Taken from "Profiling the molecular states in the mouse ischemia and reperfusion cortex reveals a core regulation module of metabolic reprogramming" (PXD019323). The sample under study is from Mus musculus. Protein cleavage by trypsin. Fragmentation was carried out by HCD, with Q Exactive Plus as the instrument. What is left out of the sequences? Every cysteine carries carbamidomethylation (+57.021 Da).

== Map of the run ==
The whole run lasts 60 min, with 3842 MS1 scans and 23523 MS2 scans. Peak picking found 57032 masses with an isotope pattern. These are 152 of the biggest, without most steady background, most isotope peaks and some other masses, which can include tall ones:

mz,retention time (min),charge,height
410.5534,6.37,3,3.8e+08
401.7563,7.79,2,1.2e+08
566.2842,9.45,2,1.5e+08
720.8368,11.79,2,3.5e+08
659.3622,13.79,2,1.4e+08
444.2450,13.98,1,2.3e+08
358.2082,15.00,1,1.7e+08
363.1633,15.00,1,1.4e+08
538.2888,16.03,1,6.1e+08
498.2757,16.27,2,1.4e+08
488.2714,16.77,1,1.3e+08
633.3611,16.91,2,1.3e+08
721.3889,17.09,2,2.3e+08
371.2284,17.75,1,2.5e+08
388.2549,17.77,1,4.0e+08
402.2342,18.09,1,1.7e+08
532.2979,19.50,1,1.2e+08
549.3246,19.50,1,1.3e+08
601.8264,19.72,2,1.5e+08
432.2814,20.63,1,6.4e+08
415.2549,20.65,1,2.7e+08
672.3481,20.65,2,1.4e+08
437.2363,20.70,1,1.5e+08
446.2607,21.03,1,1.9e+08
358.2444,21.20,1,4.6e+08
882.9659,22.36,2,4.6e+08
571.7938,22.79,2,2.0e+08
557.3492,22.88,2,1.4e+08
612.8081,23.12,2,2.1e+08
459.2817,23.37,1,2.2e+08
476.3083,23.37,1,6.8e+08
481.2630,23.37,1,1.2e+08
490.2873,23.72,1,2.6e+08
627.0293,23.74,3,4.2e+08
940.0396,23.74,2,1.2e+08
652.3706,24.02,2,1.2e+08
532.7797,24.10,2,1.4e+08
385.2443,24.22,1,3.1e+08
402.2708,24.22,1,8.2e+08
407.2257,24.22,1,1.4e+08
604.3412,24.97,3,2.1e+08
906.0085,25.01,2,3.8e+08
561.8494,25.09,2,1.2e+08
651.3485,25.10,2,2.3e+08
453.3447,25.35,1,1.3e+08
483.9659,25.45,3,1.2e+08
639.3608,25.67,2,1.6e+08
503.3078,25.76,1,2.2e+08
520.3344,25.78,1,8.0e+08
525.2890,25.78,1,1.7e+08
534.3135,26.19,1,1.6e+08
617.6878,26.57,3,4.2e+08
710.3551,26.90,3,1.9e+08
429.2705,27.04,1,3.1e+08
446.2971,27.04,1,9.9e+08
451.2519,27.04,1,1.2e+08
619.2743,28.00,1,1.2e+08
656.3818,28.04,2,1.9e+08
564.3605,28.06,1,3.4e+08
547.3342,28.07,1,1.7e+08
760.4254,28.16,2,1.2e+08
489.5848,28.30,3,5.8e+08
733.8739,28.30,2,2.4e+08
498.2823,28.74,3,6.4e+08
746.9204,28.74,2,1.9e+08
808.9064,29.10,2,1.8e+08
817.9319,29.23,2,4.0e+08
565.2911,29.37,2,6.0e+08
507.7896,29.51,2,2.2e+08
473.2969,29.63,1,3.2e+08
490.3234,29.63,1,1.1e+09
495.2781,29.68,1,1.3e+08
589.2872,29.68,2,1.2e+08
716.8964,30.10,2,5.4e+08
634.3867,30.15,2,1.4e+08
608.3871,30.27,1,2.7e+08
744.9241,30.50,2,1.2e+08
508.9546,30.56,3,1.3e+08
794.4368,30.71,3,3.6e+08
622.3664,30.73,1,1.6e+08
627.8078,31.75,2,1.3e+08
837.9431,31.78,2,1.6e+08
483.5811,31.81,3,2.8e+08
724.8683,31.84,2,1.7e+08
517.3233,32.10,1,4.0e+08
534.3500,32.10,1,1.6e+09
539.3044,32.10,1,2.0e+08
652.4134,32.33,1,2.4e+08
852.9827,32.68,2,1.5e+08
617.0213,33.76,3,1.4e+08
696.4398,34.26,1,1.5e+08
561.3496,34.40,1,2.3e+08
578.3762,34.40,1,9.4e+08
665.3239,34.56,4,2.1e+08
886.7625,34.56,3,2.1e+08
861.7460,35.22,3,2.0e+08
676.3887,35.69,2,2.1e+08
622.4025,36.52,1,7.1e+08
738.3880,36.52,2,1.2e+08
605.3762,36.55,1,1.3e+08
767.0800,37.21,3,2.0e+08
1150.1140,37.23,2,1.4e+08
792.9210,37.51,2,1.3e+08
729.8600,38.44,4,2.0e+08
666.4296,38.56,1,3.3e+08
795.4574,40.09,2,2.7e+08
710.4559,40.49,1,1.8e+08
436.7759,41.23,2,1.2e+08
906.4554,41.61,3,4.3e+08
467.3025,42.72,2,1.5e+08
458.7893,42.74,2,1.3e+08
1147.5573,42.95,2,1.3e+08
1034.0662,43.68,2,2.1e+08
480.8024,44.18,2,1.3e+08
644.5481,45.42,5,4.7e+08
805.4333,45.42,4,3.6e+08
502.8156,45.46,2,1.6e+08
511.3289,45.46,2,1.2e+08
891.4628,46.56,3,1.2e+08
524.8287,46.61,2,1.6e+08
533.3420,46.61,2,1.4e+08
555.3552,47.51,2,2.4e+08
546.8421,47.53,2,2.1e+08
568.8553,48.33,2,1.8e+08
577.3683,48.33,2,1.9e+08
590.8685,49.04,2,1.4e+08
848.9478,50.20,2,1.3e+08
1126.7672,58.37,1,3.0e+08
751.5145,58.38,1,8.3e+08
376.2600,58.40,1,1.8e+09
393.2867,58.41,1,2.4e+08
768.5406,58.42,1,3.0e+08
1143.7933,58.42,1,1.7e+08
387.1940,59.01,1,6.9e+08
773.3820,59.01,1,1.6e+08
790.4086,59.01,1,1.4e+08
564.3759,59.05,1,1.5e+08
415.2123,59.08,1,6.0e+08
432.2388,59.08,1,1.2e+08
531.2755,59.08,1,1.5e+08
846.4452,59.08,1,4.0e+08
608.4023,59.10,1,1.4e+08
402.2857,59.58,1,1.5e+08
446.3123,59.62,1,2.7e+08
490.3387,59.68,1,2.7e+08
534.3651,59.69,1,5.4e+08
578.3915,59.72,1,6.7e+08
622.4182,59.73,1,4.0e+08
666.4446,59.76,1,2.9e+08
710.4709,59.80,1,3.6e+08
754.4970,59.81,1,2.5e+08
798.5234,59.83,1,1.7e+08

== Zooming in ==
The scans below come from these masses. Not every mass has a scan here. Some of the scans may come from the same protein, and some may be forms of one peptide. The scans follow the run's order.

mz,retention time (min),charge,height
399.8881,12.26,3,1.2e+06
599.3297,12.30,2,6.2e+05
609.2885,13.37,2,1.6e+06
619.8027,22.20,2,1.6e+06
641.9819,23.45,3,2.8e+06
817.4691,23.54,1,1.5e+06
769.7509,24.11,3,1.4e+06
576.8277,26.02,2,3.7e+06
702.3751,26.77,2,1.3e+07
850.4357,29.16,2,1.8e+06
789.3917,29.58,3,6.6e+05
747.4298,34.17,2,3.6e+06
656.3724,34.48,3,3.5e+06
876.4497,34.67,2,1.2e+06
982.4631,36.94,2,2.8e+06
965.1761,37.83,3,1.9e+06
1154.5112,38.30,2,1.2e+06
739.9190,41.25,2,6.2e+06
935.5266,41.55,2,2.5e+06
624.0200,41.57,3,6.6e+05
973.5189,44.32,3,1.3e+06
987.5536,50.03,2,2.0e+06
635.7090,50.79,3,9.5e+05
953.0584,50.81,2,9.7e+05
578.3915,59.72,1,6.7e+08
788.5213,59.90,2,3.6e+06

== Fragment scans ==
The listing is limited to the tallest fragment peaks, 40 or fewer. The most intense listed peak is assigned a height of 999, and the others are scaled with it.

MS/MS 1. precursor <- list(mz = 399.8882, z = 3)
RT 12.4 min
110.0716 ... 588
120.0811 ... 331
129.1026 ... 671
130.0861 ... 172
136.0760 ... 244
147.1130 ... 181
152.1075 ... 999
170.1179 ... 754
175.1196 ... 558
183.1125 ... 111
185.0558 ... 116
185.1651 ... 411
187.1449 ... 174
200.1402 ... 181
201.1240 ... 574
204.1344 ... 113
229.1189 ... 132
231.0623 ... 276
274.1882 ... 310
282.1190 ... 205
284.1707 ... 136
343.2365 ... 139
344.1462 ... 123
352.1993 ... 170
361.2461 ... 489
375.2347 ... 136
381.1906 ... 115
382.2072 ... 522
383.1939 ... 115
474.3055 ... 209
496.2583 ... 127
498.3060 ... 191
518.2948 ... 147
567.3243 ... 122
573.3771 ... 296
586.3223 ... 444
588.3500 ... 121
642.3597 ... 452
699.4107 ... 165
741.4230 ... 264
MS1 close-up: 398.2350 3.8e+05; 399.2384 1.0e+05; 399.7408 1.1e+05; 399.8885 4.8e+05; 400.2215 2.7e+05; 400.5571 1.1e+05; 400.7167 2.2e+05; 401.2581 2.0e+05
First choice: IDDIVSGHK(hib)K (0.90)
Protein: T-complex protein 1 subunit gamma (Cct3, P80318)
Marked peaks:
110.0716 ... 588 immonium H
120.0811 ... 331 n/a
129.1026 ... 671 y1-H2O
130.0861 ... 172 y1-NH3
136.0760 ... 244 n/a
147.1130 ... 181 y1
152.1075 ... 999 n/a
170.1179 ... 754 n/a
175.1196 ... 558 n/a
183.1125 ... 111 n/a
185.0558 ... 116 n/a
185.1651 ... 411 n/a
187.1449 ... 174 n/a
200.1402 ... 181 n/a
201.1240 ... 574 a2
204.1344 ... 113 n/a
229.1189 ... 132 b2
231.0623 ... 276 n/a
274.1882 ... 310 n/a
282.1190 ... 205 internal SGH
284.1707 ... 136 n/a
343.2365 ... 139 y2-H2O
344.1462 ... 123 b3
352.1993 ... 170 n/a
361.2461 ... 489 y2
375.2347 ... 136 n/a
381.1906 ... 115 internal VSGH
382.2072 ... 522 n/a
383.1939 ... 115 n/a
474.3055 ... 209 n/a
496.2583 ... 127 n/a
498.3060 ... 191 y3
518.2948 ... 147 n/a
567.3243 ... 122 n/a
573.3771 ... 296 n/a
586.3223 ... 444 n/a
588.3500 ... 121 n/a
642.3597 ... 452 y5
699.4107 ... 165 n/a
741.4230 ... 264 y6

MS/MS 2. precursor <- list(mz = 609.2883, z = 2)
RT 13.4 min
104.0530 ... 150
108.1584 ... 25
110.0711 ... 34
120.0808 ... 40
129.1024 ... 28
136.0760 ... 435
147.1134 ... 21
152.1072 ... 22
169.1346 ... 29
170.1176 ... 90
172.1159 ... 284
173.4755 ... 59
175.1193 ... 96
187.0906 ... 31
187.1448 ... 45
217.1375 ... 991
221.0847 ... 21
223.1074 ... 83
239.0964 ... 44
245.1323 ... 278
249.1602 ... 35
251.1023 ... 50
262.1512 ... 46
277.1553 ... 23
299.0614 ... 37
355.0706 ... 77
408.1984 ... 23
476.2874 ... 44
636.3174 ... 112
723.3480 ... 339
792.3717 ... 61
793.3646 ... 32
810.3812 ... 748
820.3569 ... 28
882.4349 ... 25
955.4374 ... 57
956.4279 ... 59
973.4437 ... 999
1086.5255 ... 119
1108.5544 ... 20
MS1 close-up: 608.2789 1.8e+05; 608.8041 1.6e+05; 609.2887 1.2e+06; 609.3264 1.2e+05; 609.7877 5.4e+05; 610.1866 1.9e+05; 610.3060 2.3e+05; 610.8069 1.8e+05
First choice: MLYSSCK(hib)SR (0.90)
Protein: Twinfilin-2 (Twf2, Q9Z0P5)
Marked peaks:
104.0530 ... 150 immonium M
108.1584 ... 25 n/a
110.0711 ... 34 n/a
120.0808 ... 40 n/a
129.1024 ... 28 n/a
136.0760 ... 435 immonium Y
147.1134 ... 21 n/a
152.1072 ... 22 n/a
169.1346 ... 29 n/a
170.1176 ... 90 n/a
172.1159 ... 284 n/a
173.4755 ... 59 n/a
175.1193 ... 96 y1
187.0906 ... 31 n/a
187.1448 ... 45 n/a
217.1375 ... 991 a2
221.0847 ... 21 n/a
223.1074 ... 83 internal YS-CO
239.0964 ... 44 n/a
245.1323 ... 278 b2
249.1602 ... 35 internal LY-CO
251.1023 ... 50 internal YS
262.1512 ... 46 y2
277.1553 ... 23 internal LY
299.0614 ... 37 n/a
355.0706 ... 77 n/a
408.1984 ... 23 b3
476.2874 ... 44 y3
636.3174 ... 112 y4
723.3480 ... 339 y5
792.3717 ... 61 y6-H2O
793.3646 ... 32 y6-NH3
810.3812 ... 748 y6
820.3569 ... 28 n/a
882.4349 ... 25 n/a
955.4374 ... 57 y7-H2O
956.4279 ... 59 b7
973.4437 ... 999 y7
1086.5255 ... 119 y8
1108.5544 ... 20 n/a

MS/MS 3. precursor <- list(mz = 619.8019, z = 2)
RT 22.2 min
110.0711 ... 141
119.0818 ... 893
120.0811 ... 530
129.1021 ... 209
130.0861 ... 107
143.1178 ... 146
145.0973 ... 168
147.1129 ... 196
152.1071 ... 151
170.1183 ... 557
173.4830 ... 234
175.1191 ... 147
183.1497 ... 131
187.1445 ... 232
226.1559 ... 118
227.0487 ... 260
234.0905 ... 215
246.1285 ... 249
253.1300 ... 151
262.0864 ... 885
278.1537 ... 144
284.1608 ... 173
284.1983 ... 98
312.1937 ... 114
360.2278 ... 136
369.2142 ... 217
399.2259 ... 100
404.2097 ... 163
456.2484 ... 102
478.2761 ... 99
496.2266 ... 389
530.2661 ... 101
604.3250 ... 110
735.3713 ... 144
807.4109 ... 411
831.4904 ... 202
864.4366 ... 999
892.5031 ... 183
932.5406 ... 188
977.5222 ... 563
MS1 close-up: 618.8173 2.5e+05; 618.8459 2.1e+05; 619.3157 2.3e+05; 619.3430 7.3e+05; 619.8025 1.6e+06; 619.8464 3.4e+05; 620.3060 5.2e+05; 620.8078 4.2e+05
First choice: TCLGPK(hib)SMMK (0.90)
Protein: T-complex protein 1 subunit gamma (Cct3, P80318)
Marked peaks:
110.0711 ... 141 n/a
119.0818 ... 893 n/a
120.0811 ... 530 n/a
129.1021 ... 209 y1-H2O
130.0861 ... 107 y1-NH3
143.1178 ... 146 n/a
145.0973 ... 168 n/a
147.1129 ... 196 y1
152.1071 ... 151 n/a
170.1183 ... 557 n/a
173.4830 ... 234 n/a
175.1191 ... 147 n/a
183.1497 ... 131 n/a
187.1445 ... 232 n/a
226.1559 ... 118 n/a
227.0487 ... 260 n/a
234.0905 ... 215 a2
246.1285 ... 249 n/a
253.1300 ... 151 n/a
262.0864 ... 885 b2
278.1537 ... 144 y2
284.1608 ... 173 n/a
284.1983 ... 98 n/a
312.1937 ... 114 n/a
360.2278 ... 136 n/a
369.2142 ... 217 internal GPK(hib)
399.2259 ... 100 internal PK(hib)S
404.2097 ... 163 y6²⁺
456.2484 ... 102 internal GPK(hib)S
478.2761 ... 99 n/a
496.2266 ... 389 y4
530.2661 ... 101 internal PK(hib)SM
604.3250 ... 110 n/a
735.3713 ... 144 n/a
807.4109 ... 411 y6
831.4904 ... 202 n/a
864.4366 ... 999 y7
892.5031 ... 183 n/a
932.5406 ... 188 n/a
977.5222 ... 563 y8

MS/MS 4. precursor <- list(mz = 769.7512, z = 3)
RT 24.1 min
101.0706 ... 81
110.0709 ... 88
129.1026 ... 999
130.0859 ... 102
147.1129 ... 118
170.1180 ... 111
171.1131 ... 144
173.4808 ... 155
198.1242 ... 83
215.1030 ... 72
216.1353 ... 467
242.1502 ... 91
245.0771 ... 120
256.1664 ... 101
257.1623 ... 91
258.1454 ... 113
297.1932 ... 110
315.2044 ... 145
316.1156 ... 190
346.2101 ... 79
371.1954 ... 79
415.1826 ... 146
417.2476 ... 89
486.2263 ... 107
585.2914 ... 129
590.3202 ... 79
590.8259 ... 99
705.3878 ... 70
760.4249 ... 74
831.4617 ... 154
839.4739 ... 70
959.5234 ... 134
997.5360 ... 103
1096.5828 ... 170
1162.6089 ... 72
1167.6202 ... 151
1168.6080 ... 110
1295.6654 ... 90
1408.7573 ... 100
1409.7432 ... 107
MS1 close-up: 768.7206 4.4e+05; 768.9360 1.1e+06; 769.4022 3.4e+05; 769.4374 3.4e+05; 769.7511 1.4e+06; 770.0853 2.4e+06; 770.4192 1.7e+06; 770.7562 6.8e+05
First choice: SKVDEAVAVLQAHQAK(hib)EAAQK (0.90)
Protein: Polyadenylate-binding protein 1 (Pabpc1, P29341)
Marked peaks:
101.0706 ... 81 immonium Q
110.0709 ... 88 immonium H
129.1026 ... 999 y1-H2O
130.0859 ... 102 y1-NH3
147.1129 ... 118 y1
170.1180 ... 111 n/a
171.1131 ... 144 internal AV
173.4808 ... 155 n/a
198.1242 ... 83 b2-H2O
215.1030 ... 72 internal VD
216.1353 ... 467 b2
242.1502 ... 91 internal LQ
245.0771 ... 120 internal DE
256.1664 ... 101 n/a
257.1623 ... 91 y2-H2O
258.1454 ... 113 y2-NH3
297.1932 ... 110 b3-H2O
315.2044 ... 145 b3
316.1156 ... 190 internal DEA
346.2101 ... 79 y3
371.1954 ... 79 internal EAVA
415.1826 ... 146 internal VDEA
417.2476 ... 89 y4
486.2263 ... 107 n/a
585.2914 ... 129 n/a
590.3202 ... 79 n/a
590.8259 ... 99 n/a
705.3878 ... 70 n/a
760.4249 ... 74 y6
831.4617 ... 154 y7
839.4739 ... 70 y15²⁺
959.5234 ... 134 y8
997.5360 ... 103 n/a
1096.5828 ... 170 y9
1162.6089 ... 72 n/a
1167.6202 ... 151 y10
1168.6080 ... 110 n/a
1295.6654 ... 90 y11
1408.7573 ... 100 y12
1409.7432 ... 107 n/a

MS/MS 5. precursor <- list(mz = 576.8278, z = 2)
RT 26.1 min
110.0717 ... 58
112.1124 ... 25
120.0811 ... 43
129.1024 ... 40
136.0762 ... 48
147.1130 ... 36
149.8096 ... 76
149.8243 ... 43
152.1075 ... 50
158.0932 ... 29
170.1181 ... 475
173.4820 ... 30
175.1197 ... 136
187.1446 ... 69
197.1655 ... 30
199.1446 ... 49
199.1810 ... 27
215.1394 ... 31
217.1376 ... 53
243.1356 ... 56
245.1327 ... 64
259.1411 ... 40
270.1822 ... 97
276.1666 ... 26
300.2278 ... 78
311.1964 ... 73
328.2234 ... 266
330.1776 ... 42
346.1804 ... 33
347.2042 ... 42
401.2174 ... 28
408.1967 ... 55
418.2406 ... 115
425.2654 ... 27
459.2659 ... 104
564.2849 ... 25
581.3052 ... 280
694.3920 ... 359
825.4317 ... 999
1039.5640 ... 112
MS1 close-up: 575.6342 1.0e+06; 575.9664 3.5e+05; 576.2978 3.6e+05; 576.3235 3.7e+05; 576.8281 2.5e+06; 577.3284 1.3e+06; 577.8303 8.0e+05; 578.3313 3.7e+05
First choice: LK(hib)MLYAATR (0.90)
Protein: Twinfilin-2 (Twf2, Q9Z0P5)
Marked peaks:
110.0717 ... 58 n/a
112.1124 ... 25 n/a
120.0811 ... 43 n/a
129.1024 ... 40 n/a
136.0762 ... 48 immonium Y
147.1130 ... 36 n/a
149.8096 ... 76 n/a
149.8243 ... 43 n/a
152.1075 ... 50 n/a
158.0932 ... 29 y1-NH3
170.1181 ... 475 n/a
173.4820 ... 30 n/a
175.1197 ... 136 y1
187.1446 ... 69 n/a
197.1655 ... 30 n/a
199.1446 ... 49 n/a
199.1810 ... 27 n/a
215.1394 ... 31 n/a
217.1376 ... 53 internal ML-CO
243.1356 ... 56 n/a
245.1327 ... 64 internal ML
259.1411 ... 40 y2-NH3
270.1822 ... 97 n/a
276.1666 ... 26 y2
300.2278 ... 78 a2
311.1964 ... 73 b2-NH3
328.2234 ... 266 b2
330.1776 ... 42 y3-NH3
346.1804 ... 33 internal K(hib)M
347.2042 ... 42 y3
401.2174 ... 28 y4-NH3
408.1967 ... 55 internal MLY
418.2406 ... 115 y4
425.2654 ... 27 n/a
459.2659 ... 104 b3
564.2849 ... 25 y5-NH3
581.3052 ... 280 y5
694.3920 ... 359 y6
825.4317 ... 999 y7
1039.5640 ... 112 y8

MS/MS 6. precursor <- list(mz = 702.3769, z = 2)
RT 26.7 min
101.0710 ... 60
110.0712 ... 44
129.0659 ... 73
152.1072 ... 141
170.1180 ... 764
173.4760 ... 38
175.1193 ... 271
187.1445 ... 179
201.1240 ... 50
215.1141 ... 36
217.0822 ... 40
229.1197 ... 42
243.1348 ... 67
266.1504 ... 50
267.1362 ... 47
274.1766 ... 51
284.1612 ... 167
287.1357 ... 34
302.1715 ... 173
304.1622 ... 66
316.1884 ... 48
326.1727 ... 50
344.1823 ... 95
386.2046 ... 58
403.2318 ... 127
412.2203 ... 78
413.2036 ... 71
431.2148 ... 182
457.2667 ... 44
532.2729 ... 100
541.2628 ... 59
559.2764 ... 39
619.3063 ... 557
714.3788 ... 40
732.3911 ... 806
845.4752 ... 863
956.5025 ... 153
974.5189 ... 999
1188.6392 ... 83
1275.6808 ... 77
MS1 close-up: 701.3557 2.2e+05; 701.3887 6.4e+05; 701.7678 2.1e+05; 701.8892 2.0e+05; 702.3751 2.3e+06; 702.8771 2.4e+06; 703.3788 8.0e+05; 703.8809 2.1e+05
First choice: GASK(hib)EILSEVER (0.90)
Protein: T-complex protein 1 subunit gamma (Cct3, P80318)
Marked peaks:
101.0710 ... 60 a2
110.0712 ... 44 n/a
129.0659 ... 73 b2
152.1072 ... 141 n/a
170.1180 ... 764 n/a
173.4760 ... 38 n/a
175.1193 ... 271 y1
187.1445 ... 179 n/a
201.1240 ... 50 internal LS
215.1141 ... 36 n/a
217.0822 ... 40 internal SE
229.1197 ... 42 internal EV
243.1348 ... 67 internal EI
266.1504 ... 50 n/a
267.1362 ... 47 n/a
274.1766 ... 51 internal SK(hib)-CO
284.1612 ... 167 internal SK(hib)-H2O
287.1357 ... 34 y2-NH3
302.1715 ... 173 internal SK(hib)
304.1622 ... 66 y2
316.1884 ... 48 internal K(hib)E-CO
326.1727 ... 50 internal K(hib)E-H2O
344.1823 ... 95 internal K(hib)E
386.2046 ... 58 y3-NH3
403.2318 ... 127 y3
412.2203 ... 78 b4-H2O
413.2036 ... 71 b4-NH3
431.2148 ... 182 internal SK(hib)E
457.2667 ... 44 internal K(hib)EI
532.2729 ... 100 y4
541.2628 ... 59 b5-H2O
559.2764 ... 39 b5
619.3063 ... 557 y5
714.3788 ... 40 y6-H2O
732.3911 ... 806 y6
845.4752 ... 863 y7
956.5025 ... 153 y8-H2O
974.5189 ... 999 y8
1188.6392 ... 83 y9
1275.6808 ... 77 y10

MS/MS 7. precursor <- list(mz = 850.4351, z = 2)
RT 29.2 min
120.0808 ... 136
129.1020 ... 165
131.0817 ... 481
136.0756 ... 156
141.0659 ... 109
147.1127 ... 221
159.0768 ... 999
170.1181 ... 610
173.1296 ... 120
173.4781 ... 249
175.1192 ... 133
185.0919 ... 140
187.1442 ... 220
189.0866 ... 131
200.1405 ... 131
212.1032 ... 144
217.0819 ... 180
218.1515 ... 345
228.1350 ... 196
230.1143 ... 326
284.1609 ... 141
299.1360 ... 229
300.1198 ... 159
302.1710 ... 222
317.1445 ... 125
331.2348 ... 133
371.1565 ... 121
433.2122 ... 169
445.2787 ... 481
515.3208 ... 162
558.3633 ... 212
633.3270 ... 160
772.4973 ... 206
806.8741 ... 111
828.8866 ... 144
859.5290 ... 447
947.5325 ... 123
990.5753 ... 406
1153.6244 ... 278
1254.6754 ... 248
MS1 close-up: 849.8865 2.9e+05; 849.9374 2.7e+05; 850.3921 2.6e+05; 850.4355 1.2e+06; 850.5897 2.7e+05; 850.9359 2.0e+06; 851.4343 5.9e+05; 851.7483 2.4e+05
First choice: SAASETYMSK(hib)INIAK (0.90)
Protein: SLIT-ROBO Rho GTPase-activating protein 3 (Srgap3, Q812A2)
Marked peaks:
120.0808 ... 136 n/a
129.1020 ... 165 y1-H2O
131.0817 ... 481 a2
136.0756 ... 156 immonium Y
141.0659 ... 109 b2-H2O
147.1127 ... 221 y1
159.0768 ... 999 b2
170.1181 ... 610 n/a
173.1296 ... 120 n/a
173.4781 ... 249 n/a
175.1192 ... 133 n/a
185.0919 ... 140 n/a
187.1442 ... 220 n/a
189.0866 ... 131 internal SE-CO
200.1405 ... 131 y2-H2O
212.1032 ... 144 b3-H2O
217.0819 ... 180 internal SE
218.1515 ... 345 y2
228.1350 ... 196 internal IN
230.1143 ... 326 b3
284.1609 ... 141 internal SK(hib)-H2O
299.1360 ... 229 b4-H2O
300.1198 ... 159 n/a
302.1710 ... 222 internal SK(hib)
317.1445 ... 125 b4
331.2348 ... 133 y3
371.1565 ... 121 n/a
433.2122 ... 169 internal MSK(hib)
445.2787 ... 481 y4
515.3208 ... 162 n/a
558.3633 ... 212 y5
633.3270 ... 160 n/a
772.4973 ... 206 y6
806.8741 ... 111 n/a
828.8866 ... 144 n/a
859.5290 ... 447 y7
947.5325 ... 123 n/a
990.5753 ... 406 y8
1153.6244 ... 278 y9
1254.6754 ... 248 y10

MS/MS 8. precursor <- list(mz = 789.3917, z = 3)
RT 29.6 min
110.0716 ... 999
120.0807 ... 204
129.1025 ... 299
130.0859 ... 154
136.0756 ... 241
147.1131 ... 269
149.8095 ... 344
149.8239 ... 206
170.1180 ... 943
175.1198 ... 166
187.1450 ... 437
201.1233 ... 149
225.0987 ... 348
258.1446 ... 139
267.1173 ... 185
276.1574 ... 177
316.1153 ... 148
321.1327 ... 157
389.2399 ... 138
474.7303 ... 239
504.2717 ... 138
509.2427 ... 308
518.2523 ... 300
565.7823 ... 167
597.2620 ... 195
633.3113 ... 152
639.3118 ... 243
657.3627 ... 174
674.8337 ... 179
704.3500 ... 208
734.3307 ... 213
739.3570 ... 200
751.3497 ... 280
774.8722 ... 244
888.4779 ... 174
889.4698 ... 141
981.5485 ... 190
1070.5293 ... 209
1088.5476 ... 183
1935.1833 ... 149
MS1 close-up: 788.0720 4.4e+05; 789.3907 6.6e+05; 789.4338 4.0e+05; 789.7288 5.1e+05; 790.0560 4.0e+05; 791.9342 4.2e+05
First choice: HSSLGDHK(hib)SLEAEALAEDIEK with an M+1 precursor (0.90)
Protein: SLIT-ROBO Rho GTPase-activating protein 3 (Srgap3, Q812A2)
Marked peaks:
110.0716 ... 999 immonium H
120.0807 ... 204 n/a
129.1025 ... 299 y1-H2O
130.0859 ... 154 y1-NH3
136.0756 ... 241 n/a
147.1131 ... 269 y1
149.8095 ... 344 n/a
149.8239 ... 206 n/a
170.1180 ... 943 n/a
175.1198 ... 166 n/a
187.1450 ... 437 n/a
201.1233 ... 149 internal SL
225.0987 ... 348 b2
258.1446 ... 139 y2-H2O
267.1173 ... 185 n/a
276.1574 ... 177 y2
316.1153 ... 148 internal AED
321.1327 ... 157 n/a
389.2399 ... 138 y3
474.7303 ... 239 b8²⁺
504.2717 ... 138 y4
509.2427 ... 308 b9-H2O²⁺
518.2523 ... 300 b9²⁺
565.7823 ... 167 b10-H2O²⁺
597.2620 ... 195 b6
633.3113 ... 152 y5
639.3118 ... 243 b11²⁺
657.3627 ... 174 n/a
674.8337 ... 179 b12²⁺
704.3500 ... 208 y6
734.3307 ... 213 b7
739.3570 ... 200 b13²⁺
751.3497 ... 280 n/a
774.8722 ... 244 b14²⁺
888.4779 ... 174 y8
889.4698 ... 141 n/a
981.5485 ... 190 n/a
1070.5293 ... 209 y10-H2O
1088.5476 ... 183 y10
1935.1833 ... 149 n/a

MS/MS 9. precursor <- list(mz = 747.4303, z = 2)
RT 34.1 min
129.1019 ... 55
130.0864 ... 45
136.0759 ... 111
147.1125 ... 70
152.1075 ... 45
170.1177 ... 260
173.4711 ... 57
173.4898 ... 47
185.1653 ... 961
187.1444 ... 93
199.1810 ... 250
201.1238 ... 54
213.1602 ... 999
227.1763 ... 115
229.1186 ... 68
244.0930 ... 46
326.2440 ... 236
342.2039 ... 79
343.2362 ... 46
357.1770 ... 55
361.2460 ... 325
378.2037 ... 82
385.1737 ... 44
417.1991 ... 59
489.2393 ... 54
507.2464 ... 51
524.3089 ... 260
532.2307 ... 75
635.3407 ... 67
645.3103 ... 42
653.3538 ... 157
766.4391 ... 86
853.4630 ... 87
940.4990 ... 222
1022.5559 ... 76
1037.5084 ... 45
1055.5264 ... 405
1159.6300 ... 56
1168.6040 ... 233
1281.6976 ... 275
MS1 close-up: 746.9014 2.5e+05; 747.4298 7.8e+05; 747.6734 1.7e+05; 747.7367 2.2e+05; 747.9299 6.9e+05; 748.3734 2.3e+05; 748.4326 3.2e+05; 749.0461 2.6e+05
First choice: IVLLDSSLEYK(hib)K (0.90)
Protein: T-complex protein 1 subunit gamma (Cct3, P80318)
Marked peaks:
129.1019 ... 55 y1-H2O
130.0864 ... 45 y1-NH3
136.0759 ... 111 immonium Y
147.1125 ... 70 y1
152.1075 ... 45 n/a
170.1177 ... 260 n/a
173.4711 ... 57 n/a
173.4898 ... 47 n/a
185.1653 ... 961 a2
187.1444 ... 93 n/a
199.1810 ... 250 internal LL-CO
201.1238 ... 54 internal SL
213.1602 ... 999 b2
227.1763 ... 115 internal LL
229.1186 ... 68 internal LD
244.0930 ... 46 n/a
326.2440 ... 236 b3
342.2039 ... 79 internal LLD
343.2362 ... 46 y2-H2O
357.1770 ... 55 n/a
361.2460 ... 325 y2
378.2037 ... 82 internal YK(hib)
385.1737 ... 44 n/a
417.1991 ... 59 internal SSLE
489.2393 ... 54 n/a
507.2464 ... 51 internal EYK(hib)
524.3089 ... 260 y3
532.2307 ... 75 n/a
635.3407 ... 67 y4-H2O
645.3103 ... 42 n/a
653.3538 ... 157 y4
766.4391 ... 86 y5
853.4630 ... 87 y6
940.4990 ... 222 y7
1022.5559 ... 76 n/a
1037.5084 ... 45 y8-H2O
1055.5264 ... 405 y8
1159.6300 ... 56 n/a
1168.6040 ... 233 y9
1281.6976 ... 275 y10

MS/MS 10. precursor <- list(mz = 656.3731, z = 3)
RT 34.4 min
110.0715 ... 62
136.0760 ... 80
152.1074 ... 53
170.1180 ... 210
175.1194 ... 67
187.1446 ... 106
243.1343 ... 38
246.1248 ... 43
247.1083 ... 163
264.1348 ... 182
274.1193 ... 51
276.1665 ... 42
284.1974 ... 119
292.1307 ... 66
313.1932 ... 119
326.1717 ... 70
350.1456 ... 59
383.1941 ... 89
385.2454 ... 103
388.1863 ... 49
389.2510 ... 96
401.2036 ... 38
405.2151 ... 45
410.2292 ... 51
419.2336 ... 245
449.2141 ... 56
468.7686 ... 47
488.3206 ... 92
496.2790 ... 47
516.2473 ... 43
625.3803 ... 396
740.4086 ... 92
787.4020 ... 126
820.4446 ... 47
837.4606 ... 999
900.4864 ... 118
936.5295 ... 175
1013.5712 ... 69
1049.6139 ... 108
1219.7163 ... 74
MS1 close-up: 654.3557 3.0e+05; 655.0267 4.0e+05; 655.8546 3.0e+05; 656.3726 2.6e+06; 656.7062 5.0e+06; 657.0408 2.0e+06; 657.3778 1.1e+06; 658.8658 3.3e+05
First choice: QYLEK(hib)GLLVPDHVITR (0.90)
Protein: Adenylate kinase 4, mitochondrial (Ak4, Q9WUR9)
Marked peaks:
110.0715 ... 62 immonium H
136.0760 ... 80 immonium Y
152.1074 ... 53 n/a
170.1180 ... 210 n/a
175.1194 ... 67 y1
187.1446 ... 106 n/a
243.1343 ... 38 internal LE
246.1248 ... 43 n/a
247.1083 ... 163 n/a
264.1348 ... 182 a2
274.1193 ... 51 b2-H2O
276.1665 ... 42 y2
284.1974 ... 119 internal GLL
292.1307 ... 66 b2
313.1932 ... 119 y5²⁺
326.1717 ... 70 n/a
350.1456 ... 59 internal PDH
383.1941 ... 89 internal EK(hib)G-H2O
385.2454 ... 103 internal K(hib)GL
388.1863 ... 49 b3-NH3
389.2510 ... 96 y3
401.2036 ... 38 internal EK(hib)G
405.2151 ... 45 b3
410.2292 ... 51 y7-H2O²⁺
419.2336 ... 245 y7²⁺
449.2141 ... 56 internal VPDH
468.7686 ... 47 y8²⁺
488.3206 ... 92 y4
496.2790 ... 47 n/a
516.2473 ... 43 b4-H2O
625.3803 ... 396 y5
740.4086 ... 92 y6
787.4020 ... 126 b6-H2O
820.4446 ... 47 n/a
837.4606 ... 999 y7
900.4864 ... 118 b7-H2O
936.5295 ... 175 y8
1013.5712 ... 69 b8-H2O
1049.6139 ... 108 y9
1219.7163 ... 74 y11

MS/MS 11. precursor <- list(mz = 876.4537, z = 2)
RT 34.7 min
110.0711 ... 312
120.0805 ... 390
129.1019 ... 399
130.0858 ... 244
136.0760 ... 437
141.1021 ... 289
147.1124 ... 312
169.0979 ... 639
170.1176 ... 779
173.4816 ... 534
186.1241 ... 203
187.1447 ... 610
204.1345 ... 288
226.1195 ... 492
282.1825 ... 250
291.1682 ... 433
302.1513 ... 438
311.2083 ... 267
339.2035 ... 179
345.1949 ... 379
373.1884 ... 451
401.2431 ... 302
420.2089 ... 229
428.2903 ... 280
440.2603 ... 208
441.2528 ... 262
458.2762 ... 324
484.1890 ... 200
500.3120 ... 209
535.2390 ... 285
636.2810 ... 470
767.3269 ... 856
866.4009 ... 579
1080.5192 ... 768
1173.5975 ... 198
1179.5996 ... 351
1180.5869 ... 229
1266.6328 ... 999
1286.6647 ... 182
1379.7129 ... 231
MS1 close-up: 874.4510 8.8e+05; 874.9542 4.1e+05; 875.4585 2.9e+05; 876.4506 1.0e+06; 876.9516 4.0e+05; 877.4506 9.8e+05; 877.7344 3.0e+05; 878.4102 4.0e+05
First choice: FGPALSVK(hib)VMTDESGK (0.90)
Protein: Polyadenylate-binding protein 1 (Pabpc1, P29341)
Marked peaks:
110.0711 ... 312 n/a
120.0805 ... 390 immonium F
129.1019 ... 399 y1-H2O
130.0858 ... 244 y1-NH3
136.0760 ... 437 n/a
141.1021 ... 289 internal PA-CO
147.1124 ... 312 y1
169.0979 ... 639 internal PA
170.1176 ... 779 n/a
173.4816 ... 534 n/a
186.1241 ... 203 y2-H2O
187.1447 ... 610 n/a
204.1345 ... 288 y2
226.1195 ... 492 internal GPA
282.1825 ... 250 internal PAL
291.1682 ... 433 y3
302.1513 ... 438 b3
311.2083 ... 267 n/a
339.2035 ... 179 internal GPAL
345.1949 ... 379 a4
373.1884 ... 451 b4
401.2431 ... 302 internal SVK(hib)
420.2089 ... 229 y4
428.2903 ... 280 n/a
440.2603 ... 208 n/a
441.2528 ... 262 n/a
458.2762 ... 324 n/a
484.1890 ... 200 n/a
500.3120 ... 209 internal SVK(hib)V
535.2390 ... 285 y5
636.2810 ... 470 y6
767.3269 ... 856 y7
866.4009 ... 579 y8
1080.5192 ... 768 y9
1173.5975 ... 198 n/a
1179.5996 ... 351 y10
1180.5869 ... 229 n/a
1266.6328 ... 999 y11
1286.6647 ... 182 n/a
1379.7129 ... 231 y12

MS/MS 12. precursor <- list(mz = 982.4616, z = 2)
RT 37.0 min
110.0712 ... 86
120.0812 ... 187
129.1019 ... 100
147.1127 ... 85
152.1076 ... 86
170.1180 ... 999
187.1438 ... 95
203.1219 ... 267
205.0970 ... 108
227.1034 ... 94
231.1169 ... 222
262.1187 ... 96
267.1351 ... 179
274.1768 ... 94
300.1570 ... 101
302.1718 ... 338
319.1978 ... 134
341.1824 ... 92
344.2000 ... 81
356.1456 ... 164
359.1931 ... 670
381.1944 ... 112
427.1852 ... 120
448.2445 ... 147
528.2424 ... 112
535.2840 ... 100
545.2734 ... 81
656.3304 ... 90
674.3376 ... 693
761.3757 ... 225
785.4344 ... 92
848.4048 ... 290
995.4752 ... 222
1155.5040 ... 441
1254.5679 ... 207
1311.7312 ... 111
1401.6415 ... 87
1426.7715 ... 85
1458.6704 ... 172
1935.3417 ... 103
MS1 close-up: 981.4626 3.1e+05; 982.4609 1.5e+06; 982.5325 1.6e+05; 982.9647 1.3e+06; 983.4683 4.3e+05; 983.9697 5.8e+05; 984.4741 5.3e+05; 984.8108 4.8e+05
First choice: SK(hib)GFGFVCFSSPEEATK (0.90)
Protein: Polyadenylate-binding protein 1 (Pabpc1, P29341) (or a close relative)
Marked peaks:
110.0712 ... 86 n/a
120.0812 ... 187 immonium F
129.1019 ... 100 y1-H2O
147.1127 ... 85 y1
152.1076 ... 86 n/a
170.1180 ... 999 n/a
187.1438 ... 95 n/a
203.1219 ... 267 n/a
205.0970 ... 108 internal GF
227.1034 ... 94 internal PE
231.1169 ... 222 n/a
262.1187 ... 96 internal GFG
267.1351 ... 179 n/a
274.1768 ... 94 a2
300.1570 ... 101 n/a
302.1718 ... 338 b2
319.1978 ... 134 y3
341.1824 ... 92 b3-H2O
344.2000 ... 81 n/a
356.1456 ... 164 internal PEE
359.1931 ... 670 b3
381.1944 ... 112 n/a
427.1852 ... 120 internal PEEA
448.2445 ... 147 y4
528.2424 ... 112 n/a
535.2840 ... 100 n/a
545.2734 ... 81 b5-H2O
656.3304 ... 90 y6-H2O
674.3376 ... 693 y6
761.3757 ... 225 y7
785.4344 ... 92 n/a
848.4048 ... 290 y8
995.4752 ... 222 y9
1155.5040 ... 441 y10
1254.5679 ... 207 y11
1311.7312 ... 111 n/a
1401.6415 ... 87 y12
1426.7715 ... 85 n/a
1458.6704 ... 172 y13
1935.3417 ... 103 n/a

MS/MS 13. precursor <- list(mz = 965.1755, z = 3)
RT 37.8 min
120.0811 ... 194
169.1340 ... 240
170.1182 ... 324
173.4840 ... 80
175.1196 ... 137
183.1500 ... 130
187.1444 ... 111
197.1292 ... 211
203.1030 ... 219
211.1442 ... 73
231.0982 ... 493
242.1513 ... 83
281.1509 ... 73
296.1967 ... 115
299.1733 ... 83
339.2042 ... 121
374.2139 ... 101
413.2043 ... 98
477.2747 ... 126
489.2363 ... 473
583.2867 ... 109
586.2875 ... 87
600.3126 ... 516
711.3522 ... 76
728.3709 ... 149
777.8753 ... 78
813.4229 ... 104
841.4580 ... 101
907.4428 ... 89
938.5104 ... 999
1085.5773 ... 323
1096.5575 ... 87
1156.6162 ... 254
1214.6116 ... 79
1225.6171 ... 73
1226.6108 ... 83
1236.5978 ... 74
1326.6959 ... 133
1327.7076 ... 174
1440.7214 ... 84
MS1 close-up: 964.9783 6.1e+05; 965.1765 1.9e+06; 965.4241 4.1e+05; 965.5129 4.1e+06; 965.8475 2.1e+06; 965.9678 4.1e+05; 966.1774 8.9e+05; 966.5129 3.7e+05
First choice: TEISVESK(hib)HQTLQGLAFPLQPEAQR (0.35)
Protein: Twinfilin-2 (Twf2, Q9Z0P5), if the peptide is right
Marked peaks:
120.0811 ... 194 immonium F
169.1340 ... 240 n/a
170.1182 ... 324 n/a
173.4840 ... 80 n/a
175.1196 ... 137 y1
183.1500 ... 130 internal PL-CO
187.1444 ... 111 n/a
197.1292 ... 211 n/a
203.1030 ... 219 a2
211.1442 ... 73 internal PL
231.0982 ... 493 b2
242.1513 ... 83 internal LQ
281.1509 ... 73 n/a
296.1967 ... 115 n/a
299.1733 ... 83 internal LQG
339.2042 ... 121 internal PLQ
374.2139 ... 101 y3
413.2043 ... 98 b4-H2O
477.2747 ... 126 n/a
489.2363 ... 473 n/a
583.2867 ... 109 y5-NH3
586.2875 ... 87 n/a
600.3126 ... 516 y5
711.3522 ... 76 n/a
728.3709 ... 149 y6
777.8753 ... 78 n/a
813.4229 ... 104 n/a
841.4580 ... 101 y7
907.4428 ... 89 n/a
938.5104 ... 999 y8
1085.5773 ... 323 y9
1096.5575 ... 87 n/a
1156.6162 ... 254 y10
1214.6116 ... 79 n/a
1225.6171 ... 73 b10
1226.6108 ... 83 b10+i
1236.5978 ... 74 n/a
1326.6959 ... 133 n/a
1327.7076 ... 174 n/a
1440.7214 ... 84 n/a

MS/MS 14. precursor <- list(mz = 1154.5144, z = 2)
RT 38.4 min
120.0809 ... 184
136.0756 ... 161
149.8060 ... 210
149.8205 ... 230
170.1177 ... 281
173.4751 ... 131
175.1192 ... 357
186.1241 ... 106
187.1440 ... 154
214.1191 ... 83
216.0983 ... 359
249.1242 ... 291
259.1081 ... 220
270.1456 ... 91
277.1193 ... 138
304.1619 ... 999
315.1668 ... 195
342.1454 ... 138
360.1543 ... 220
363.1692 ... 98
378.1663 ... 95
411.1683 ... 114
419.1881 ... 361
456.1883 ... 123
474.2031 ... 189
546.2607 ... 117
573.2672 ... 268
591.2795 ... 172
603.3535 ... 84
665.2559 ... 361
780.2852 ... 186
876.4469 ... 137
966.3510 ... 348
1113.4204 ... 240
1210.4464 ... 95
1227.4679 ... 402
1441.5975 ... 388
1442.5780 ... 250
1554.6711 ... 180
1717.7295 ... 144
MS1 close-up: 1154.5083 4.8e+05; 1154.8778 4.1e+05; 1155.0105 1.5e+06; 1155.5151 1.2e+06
First choice: EFTNVYIK(hib)NFGEDMDDER (0.90)
Protein: Polyadenylate-binding protein 1 (Pabpc1, P29341)
Marked peaks:
120.0809 ... 184 immonium F
136.0756 ... 161 immonium Y
149.8060 ... 210 n/a
149.8205 ... 230 n/a
170.1177 ... 281 n/a
173.4751 ... 131 n/a
175.1192 ... 357 y1
186.1241 ... 106 internal NV-CO
187.1440 ... 154 n/a
214.1191 ... 83 internal NV
216.0983 ... 359 internal TN
249.1242 ... 291 a2
259.1081 ... 220 b2-H2O
270.1456 ... 91 n/a
277.1193 ... 138 b2
304.1619 ... 999 y2
315.1668 ... 195 internal TNV
342.1454 ... 138 n/a
360.1543 ... 220 b3-H2O
363.1692 ... 98 internal FTN
378.1663 ... 95 b3
411.1683 ... 114 n/a
419.1881 ... 361 y3
456.1883 ... 123 n/a
474.2031 ... 189 b4-H2O
546.2607 ... 117 n/a
573.2672 ... 268 b5-H2O
591.2795 ... 172 b5
603.3535 ... 84 n/a
665.2559 ... 361 y5
780.2852 ... 186 y6
876.4469 ... 137 n/a
966.3510 ... 348 y8
1113.4204 ... 240 y9
1210.4464 ... 95 y10-NH3
1227.4679 ... 402 y10
1441.5975 ... 388 y11
1442.5780 ... 250 n/a
1554.6711 ... 180 y12
1717.7295 ... 144 y13

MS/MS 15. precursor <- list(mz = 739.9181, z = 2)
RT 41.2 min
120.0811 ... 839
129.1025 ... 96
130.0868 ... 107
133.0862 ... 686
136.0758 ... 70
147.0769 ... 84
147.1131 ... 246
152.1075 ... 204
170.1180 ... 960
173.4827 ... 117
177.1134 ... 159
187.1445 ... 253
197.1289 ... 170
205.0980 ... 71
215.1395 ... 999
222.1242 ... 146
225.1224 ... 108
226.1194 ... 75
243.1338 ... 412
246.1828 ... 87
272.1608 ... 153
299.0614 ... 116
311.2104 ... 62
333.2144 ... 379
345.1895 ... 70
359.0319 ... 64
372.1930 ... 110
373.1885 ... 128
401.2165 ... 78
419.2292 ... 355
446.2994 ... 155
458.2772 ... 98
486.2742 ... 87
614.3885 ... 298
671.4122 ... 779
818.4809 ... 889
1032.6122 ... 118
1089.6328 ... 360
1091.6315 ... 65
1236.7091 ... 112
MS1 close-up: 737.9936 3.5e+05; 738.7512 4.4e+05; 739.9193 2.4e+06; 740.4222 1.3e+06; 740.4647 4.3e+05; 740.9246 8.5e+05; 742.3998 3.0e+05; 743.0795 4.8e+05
First choice: ELFGK(hib)FGPALSVK (0.90)
Protein: Polyadenylate-binding protein 1 (Pabpc1, P29341)
Marked peaks:
120.0811 ... 839 immonium F
129.1025 ... 96 y1-H2O
130.0868 ... 107 y1-NH3
133.0862 ... 686 n/a
136.0758 ... 70 n/a
147.0769 ... 84 n/a
147.1131 ... 246 y1
152.1075 ... 204 n/a
170.1180 ... 960 n/a
173.4827 ... 117 n/a
177.1134 ... 159 n/a
187.1445 ... 253 n/a
197.1289 ... 170 n/a
205.0980 ... 71 internal FG
215.1395 ... 999 a2
222.1242 ... 146 n/a
225.1224 ... 108 b2-H2O
226.1194 ... 75 internal GPA
243.1338 ... 412 b2
246.1828 ... 87 y2
272.1608 ... 153 internal GK(hib)
299.0614 ... 116 n/a
311.2104 ... 62 n/a
333.2144 ... 379 y3
345.1895 ... 70 n/a
359.0319 ... 64 n/a
372.1930 ... 110 b3-H2O
373.1885 ... 128 internal FGPA
401.2165 ... 78 n/a
419.2292 ... 355 internal FGK(hib)
446.2994 ... 155 y4
458.2772 ... 98 n/a
486.2742 ... 87 n/a
614.3885 ... 298 y6
671.4122 ... 779 y7
818.4809 ... 889 y8
1032.6122 ... 118 y9
1089.6328 ... 360 y10
1091.6315 ... 65 n/a
1236.7091 ... 112 y11

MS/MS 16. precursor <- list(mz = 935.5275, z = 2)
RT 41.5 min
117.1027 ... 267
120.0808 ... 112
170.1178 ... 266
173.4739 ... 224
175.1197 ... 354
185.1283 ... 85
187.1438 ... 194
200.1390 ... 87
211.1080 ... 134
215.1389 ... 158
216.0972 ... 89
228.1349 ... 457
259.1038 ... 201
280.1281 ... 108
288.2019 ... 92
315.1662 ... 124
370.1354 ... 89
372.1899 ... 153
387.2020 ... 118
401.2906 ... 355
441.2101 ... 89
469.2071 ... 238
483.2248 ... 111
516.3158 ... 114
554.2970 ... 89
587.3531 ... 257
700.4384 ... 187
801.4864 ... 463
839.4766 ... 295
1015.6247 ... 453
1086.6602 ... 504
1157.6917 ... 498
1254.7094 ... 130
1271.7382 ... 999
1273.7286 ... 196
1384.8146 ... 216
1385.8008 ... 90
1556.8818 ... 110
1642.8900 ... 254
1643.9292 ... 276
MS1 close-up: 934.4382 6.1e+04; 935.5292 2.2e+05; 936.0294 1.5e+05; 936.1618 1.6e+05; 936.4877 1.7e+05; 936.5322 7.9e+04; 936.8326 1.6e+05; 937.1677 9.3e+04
First choice: VQSGNINAAK(hib)TIADIIR (0.90)
Protein: T-complex protein 1 subunit gamma (Cct3, P80318)
Marked peaks:
117.1027 ... 267 n/a
120.0808 ... 112 n/a
170.1178 ... 266 n/a
173.4739 ... 224 n/a
175.1197 ... 354 y1
185.1283 ... 85 internal IA
187.1438 ... 194 internal TI-CO
200.1390 ... 87 a2
211.1080 ... 134 b2-NH3
215.1389 ... 158 internal TI
216.0972 ... 89 internal QS
228.1349 ... 457 b2
259.1038 ... 201 internal SGN
280.1281 ... 108 n/a
288.2019 ... 92 y2
315.1662 ... 124 b3
370.1354 ... 89 n/a
372.1899 ... 153 b4
387.2020 ... 118 n/a
401.2906 ... 355 y3
441.2101 ... 89 n/a
469.2071 ... 238 b5-NH3
483.2248 ... 111 n/a
516.3158 ... 114 y4
554.2970 ... 89 n/a
587.3531 ... 257 y5
700.4384 ... 187 y6
801.4864 ... 463 y7
839.4766 ... 295 n/a
1015.6247 ... 453 y8
1086.6602 ... 504 y9
1157.6917 ... 498 y10
1254.7094 ... 130 y11-NH3
1271.7382 ... 999 y11
1273.7286 ... 196 n/a
1384.8146 ... 216 y12
1385.8008 ... 90 n/a
1556.8818 ... 110 n/a
1642.8900 ... 254 n/a
1643.9292 ... 276 n/a

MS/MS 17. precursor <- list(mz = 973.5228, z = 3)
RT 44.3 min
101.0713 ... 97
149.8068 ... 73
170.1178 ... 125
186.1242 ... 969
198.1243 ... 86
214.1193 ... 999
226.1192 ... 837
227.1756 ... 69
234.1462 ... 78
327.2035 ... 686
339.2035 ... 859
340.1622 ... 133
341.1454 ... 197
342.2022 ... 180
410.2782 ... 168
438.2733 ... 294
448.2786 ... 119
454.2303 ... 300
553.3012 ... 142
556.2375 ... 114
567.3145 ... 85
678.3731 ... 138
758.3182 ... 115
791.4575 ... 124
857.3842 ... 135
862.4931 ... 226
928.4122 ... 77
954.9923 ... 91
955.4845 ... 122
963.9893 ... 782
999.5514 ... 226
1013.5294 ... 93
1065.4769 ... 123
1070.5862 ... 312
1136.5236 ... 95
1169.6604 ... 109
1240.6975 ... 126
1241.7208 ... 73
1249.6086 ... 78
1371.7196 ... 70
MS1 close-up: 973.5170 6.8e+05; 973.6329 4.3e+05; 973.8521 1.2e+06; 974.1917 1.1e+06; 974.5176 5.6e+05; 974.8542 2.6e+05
First choice: NVLLDPQLVPGGGASEMAVAHALTEK(hib)SK (0.90)
Protein: T-complex protein 1 subunit gamma (Cct3, P80318)
Marked peaks:
101.0713 ... 97 immonium Q
149.8068 ... 73 n/a
170.1178 ... 125 n/a
186.1242 ... 969 a2
198.1243 ... 86 internal PQ-CO
214.1193 ... 999 b2
226.1192 ... 837 internal PQ
227.1756 ... 69 internal LL
234.1462 ... 78 y2
327.2035 ... 686 b3
339.2035 ... 859 internal PQL
340.1622 ... 133 internal PGGGA
341.1454 ... 197 internal DPQ
342.2022 ... 180 internal LLD
410.2782 ... 168 n/a
438.2733 ... 294 internal PQLV
448.2786 ... 119 y3
454.2303 ... 300 internal LDPQ
553.3012 ... 142 n/a
556.2375 ... 114 n/a
567.3145 ... 85 n/a
678.3731 ... 138 y5
758.3182 ... 115 n/a
791.4575 ... 124 y6
857.3842 ... 135 n/a
862.4931 ... 226 y7
928.4122 ... 77 n/a
954.9923 ... 91 y19-H2O²⁺
955.4845 ... 122 y19-NH3²⁺
963.9893 ... 782 y19²⁺
999.5514 ... 226 y8
1013.5294 ... 93 y20²⁺
1065.4769 ... 123 n/a
1070.5862 ... 312 y9
1136.5236 ... 95 n/a
1169.6604 ... 109 y10
1240.6975 ... 126 y11
1241.7208 ... 73 n/a
1249.6086 ... 78 n/a
1371.7196 ... 70 n/a

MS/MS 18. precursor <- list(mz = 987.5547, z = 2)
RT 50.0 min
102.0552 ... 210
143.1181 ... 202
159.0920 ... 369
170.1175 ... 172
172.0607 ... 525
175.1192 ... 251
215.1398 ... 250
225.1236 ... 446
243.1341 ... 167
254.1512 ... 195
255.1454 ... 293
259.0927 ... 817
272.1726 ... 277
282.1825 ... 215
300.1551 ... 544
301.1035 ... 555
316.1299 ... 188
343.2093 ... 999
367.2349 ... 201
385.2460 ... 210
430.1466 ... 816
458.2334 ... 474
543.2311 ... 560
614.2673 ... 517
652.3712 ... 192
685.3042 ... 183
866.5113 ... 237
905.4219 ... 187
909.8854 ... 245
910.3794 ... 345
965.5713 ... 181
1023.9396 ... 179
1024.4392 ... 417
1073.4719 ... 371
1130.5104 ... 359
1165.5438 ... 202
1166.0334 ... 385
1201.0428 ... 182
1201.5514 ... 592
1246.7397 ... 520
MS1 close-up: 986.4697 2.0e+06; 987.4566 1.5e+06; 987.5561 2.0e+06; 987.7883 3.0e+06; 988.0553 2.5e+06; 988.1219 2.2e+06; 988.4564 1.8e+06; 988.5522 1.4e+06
First choice: ELGIWEPLAVK(hib)LQTYK (0.35); alternatively ELGIWEPLAVKLQTYK(hib) (0.05)
Protein: T-complex protein 1 subunit gamma (Cct3, P80318), if the peptide is right
Marked peaks for the leading candidate:
102.0552 ... 210 a1
143.1181 ... 202 n/a
159.0920 ... 369 immonium W
170.1175 ... 172 n/a
172.0607 ... 525 n/a
175.1192 ... 251 n/a
215.1398 ... 250 a2
225.1236 ... 446 b2-H2O
243.1341 ... 167 b2
254.1512 ... 195 n/a
255.1454 ... 293 n/a
259.0927 ... 817 n/a
272.1726 ... 277 n/a
282.1825 ... 215 internal PLA
300.1551 ... 544 b3
301.1035 ... 555 n/a
316.1299 ... 188 n/a
343.2093 ... 999 n/a
367.2349 ... 201 n/a
385.2460 ... 210 internal AVK(hib)
430.1466 ... 816 n/a
458.2334 ... 474 n/a
543.2311 ... 560 n/a
614.2673 ... 517 n/a
652.3712 ... 192 y5
685.3042 ... 183 n/a
866.5113 ... 237 y6
905.4219 ... 187 n/a
909.8854 ... 245 n/a
910.3794 ... 345 n/a
965.5713 ... 181 y7
1023.9396 ... 179 n/a
1024.4392 ... 417 n/a
1073.4719 ... 371 n/a
1130.5104 ... 359 n/a
1165.5438 ... 202 n/a
1166.0334 ... 385 n/a
1201.0428 ... 182 n/a
1201.5514 ... 592 n/a
1246.7397 ... 520 y10

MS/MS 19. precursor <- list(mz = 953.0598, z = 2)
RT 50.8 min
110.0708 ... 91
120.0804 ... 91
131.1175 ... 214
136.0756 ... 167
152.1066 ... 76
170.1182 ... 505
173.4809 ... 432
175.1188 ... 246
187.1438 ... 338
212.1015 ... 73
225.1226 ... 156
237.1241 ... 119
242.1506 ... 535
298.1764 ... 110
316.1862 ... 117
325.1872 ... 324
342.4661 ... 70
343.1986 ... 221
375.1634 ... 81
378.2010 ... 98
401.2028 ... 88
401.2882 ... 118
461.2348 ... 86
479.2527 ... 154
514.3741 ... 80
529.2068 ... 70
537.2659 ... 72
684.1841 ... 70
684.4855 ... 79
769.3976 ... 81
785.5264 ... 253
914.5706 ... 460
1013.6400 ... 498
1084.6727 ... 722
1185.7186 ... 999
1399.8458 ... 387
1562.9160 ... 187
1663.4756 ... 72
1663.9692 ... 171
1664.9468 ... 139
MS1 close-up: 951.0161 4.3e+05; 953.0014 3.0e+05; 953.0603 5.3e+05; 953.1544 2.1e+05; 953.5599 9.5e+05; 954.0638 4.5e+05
First choice: LQTYK(hib)TAVETAVLLLR (0.90)
Protein: T-complex protein 1 subunit gamma (Cct3, P80318)
Marked peaks:
110.0708 ... 91 n/a
120.0804 ... 91 n/a
131.1175 ... 214 n/a
136.0756 ... 167 immonium Y
152.1066 ... 76 n/a
170.1182 ... 505 n/a
173.4809 ... 432 n/a
175.1188 ... 246 y1
187.1438 ... 338 n/a
212.1015 ... 73 n/a
225.1226 ... 156 b2-NH3
237.1241 ... 119 n/a
242.1506 ... 535 b2
298.1764 ... 110 internal K(hib)T-H2O
316.1862 ... 117 internal K(hib)T
325.1872 ... 324 b3-H2O
342.4661 ... 70 n/a
343.1986 ... 221 b3
375.1634 ... 81 n/a
378.2010 ... 98 internal YK(hib)
401.2028 ... 88 internal TAVE
401.2882 ... 118 y3
461.2348 ... 86 n/a
479.2527 ... 154 internal TYK(hib)
514.3741 ... 80 y4
529.2068 ... 70 n/a
537.2659 ... 72 n/a
684.1841 ... 70 n/a
684.4855 ... 79 y6
769.3976 ... 81 n/a
785.5264 ... 253 y7
914.5706 ... 460 y8
1013.6400 ... 498 y9
1084.6727 ... 722 y10
1185.7186 ... 999 y11
1399.8458 ... 387 y12
1562.9160 ... 187 y13
1663.4756 ... 72 n/a
1663.9692 ... 171 y14
1664.9468 ... 139 n/a

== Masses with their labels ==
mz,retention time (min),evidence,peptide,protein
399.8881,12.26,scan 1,IDDIVSGHK(hib)K,Cct3
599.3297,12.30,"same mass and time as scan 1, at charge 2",IDDIVSGHK(hib)K,Cct3
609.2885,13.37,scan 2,MLYSSCK(hib)SR,Twf2
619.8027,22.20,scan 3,TCLGPK(hib)SMMK,Cct3
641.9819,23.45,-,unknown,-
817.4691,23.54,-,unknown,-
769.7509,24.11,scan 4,SKVDEAVAVLQAHQAK(hib)EAAQK,Pabpc1
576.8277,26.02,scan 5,LK(hib)MLYAATR,Twf2
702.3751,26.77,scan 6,GASK(hib)EILSEVER,Cct3
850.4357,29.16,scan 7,SAASETYMSK(hib)INIAK,Srgap3
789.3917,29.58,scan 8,HSSLGDHK(hib)SLEAEALAEDIEK with an M+1 precursor,Srgap3
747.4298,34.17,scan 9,IVLLDSSLEYK(hib)K,Cct3
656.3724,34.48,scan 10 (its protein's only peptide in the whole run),QYLEK(hib)GLLVPDHVITR,Ak4 (rests on one peptide)
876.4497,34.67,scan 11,FGPALSVK(hib)VMTDESGK,Pabpc1
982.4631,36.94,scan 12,SK(hib)GFGFVCFSSPEEATK,Pabpc1 (or a close relative)
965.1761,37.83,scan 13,TEISVESK(hib)HQTLQGLAFPLQPEAQR (only a guess),"Twf2, if the peptide is right"
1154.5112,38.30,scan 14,EFTNVYIK(hib)NFGEDMDDER,Pabpc1
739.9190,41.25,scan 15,ELFGK(hib)FGPALSVK,Pabpc1
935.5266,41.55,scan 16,VQSGNINAAK(hib)TIADIIR,Cct3
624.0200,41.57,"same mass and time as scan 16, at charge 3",VQSGNINAAK(hib)TIADIIR,Cct3
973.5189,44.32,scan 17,NVLLDPQLVPGGGASEMAVAHALTEK(hib)SK,Cct3
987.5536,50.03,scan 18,ELGIWEPLAVK(hib)LQTYK (only a guess),"Cct3, if the peptide is right"
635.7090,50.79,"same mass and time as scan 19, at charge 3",LQTYK(hib)TAVETAVLLLR,Cct3
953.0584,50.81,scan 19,LQTYK(hib)TAVETAVLLLR,Cct3
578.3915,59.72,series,"likely a PEG-type polymer or detergent, one of a series 44.026 Da apart in neutral mass",-
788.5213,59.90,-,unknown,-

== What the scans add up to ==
- Scans 1, 3, 6, 9, 16, 17 and 19: 7 peptides of T-complex protein 1 subunit gamma (Cct3, P80318). These scans cover residues 22-48, 238-249, 378-389, 400-427 and 503-528 of its 545 residues. Scan 18 may belong here too.
- Scans 2 and 5: 2 peptides of Twinfilin-2 (Twf2, Q9Z0P5). These scans cover residues 97-105 and 270-278 of its 349 residues. Scan 13 may belong here too.
- Scans 4, 11, 12, 14 and 15: 5 peptides of Polyadenylate-binding protein 1 (Pabpc1, P29341). These scans cover residues 189-206, 209-229, 332-348 and 605-625 of its 636 residues. 1 of the peptides could also come from a close relative.
- Scans 7 and 8: 2 peptides of SLIT-ROBO Rho GTPase-activating protein 3 (Srgap3, Q812A2). These scans cover residues 413-427 and 946-966 of its 1099 residues.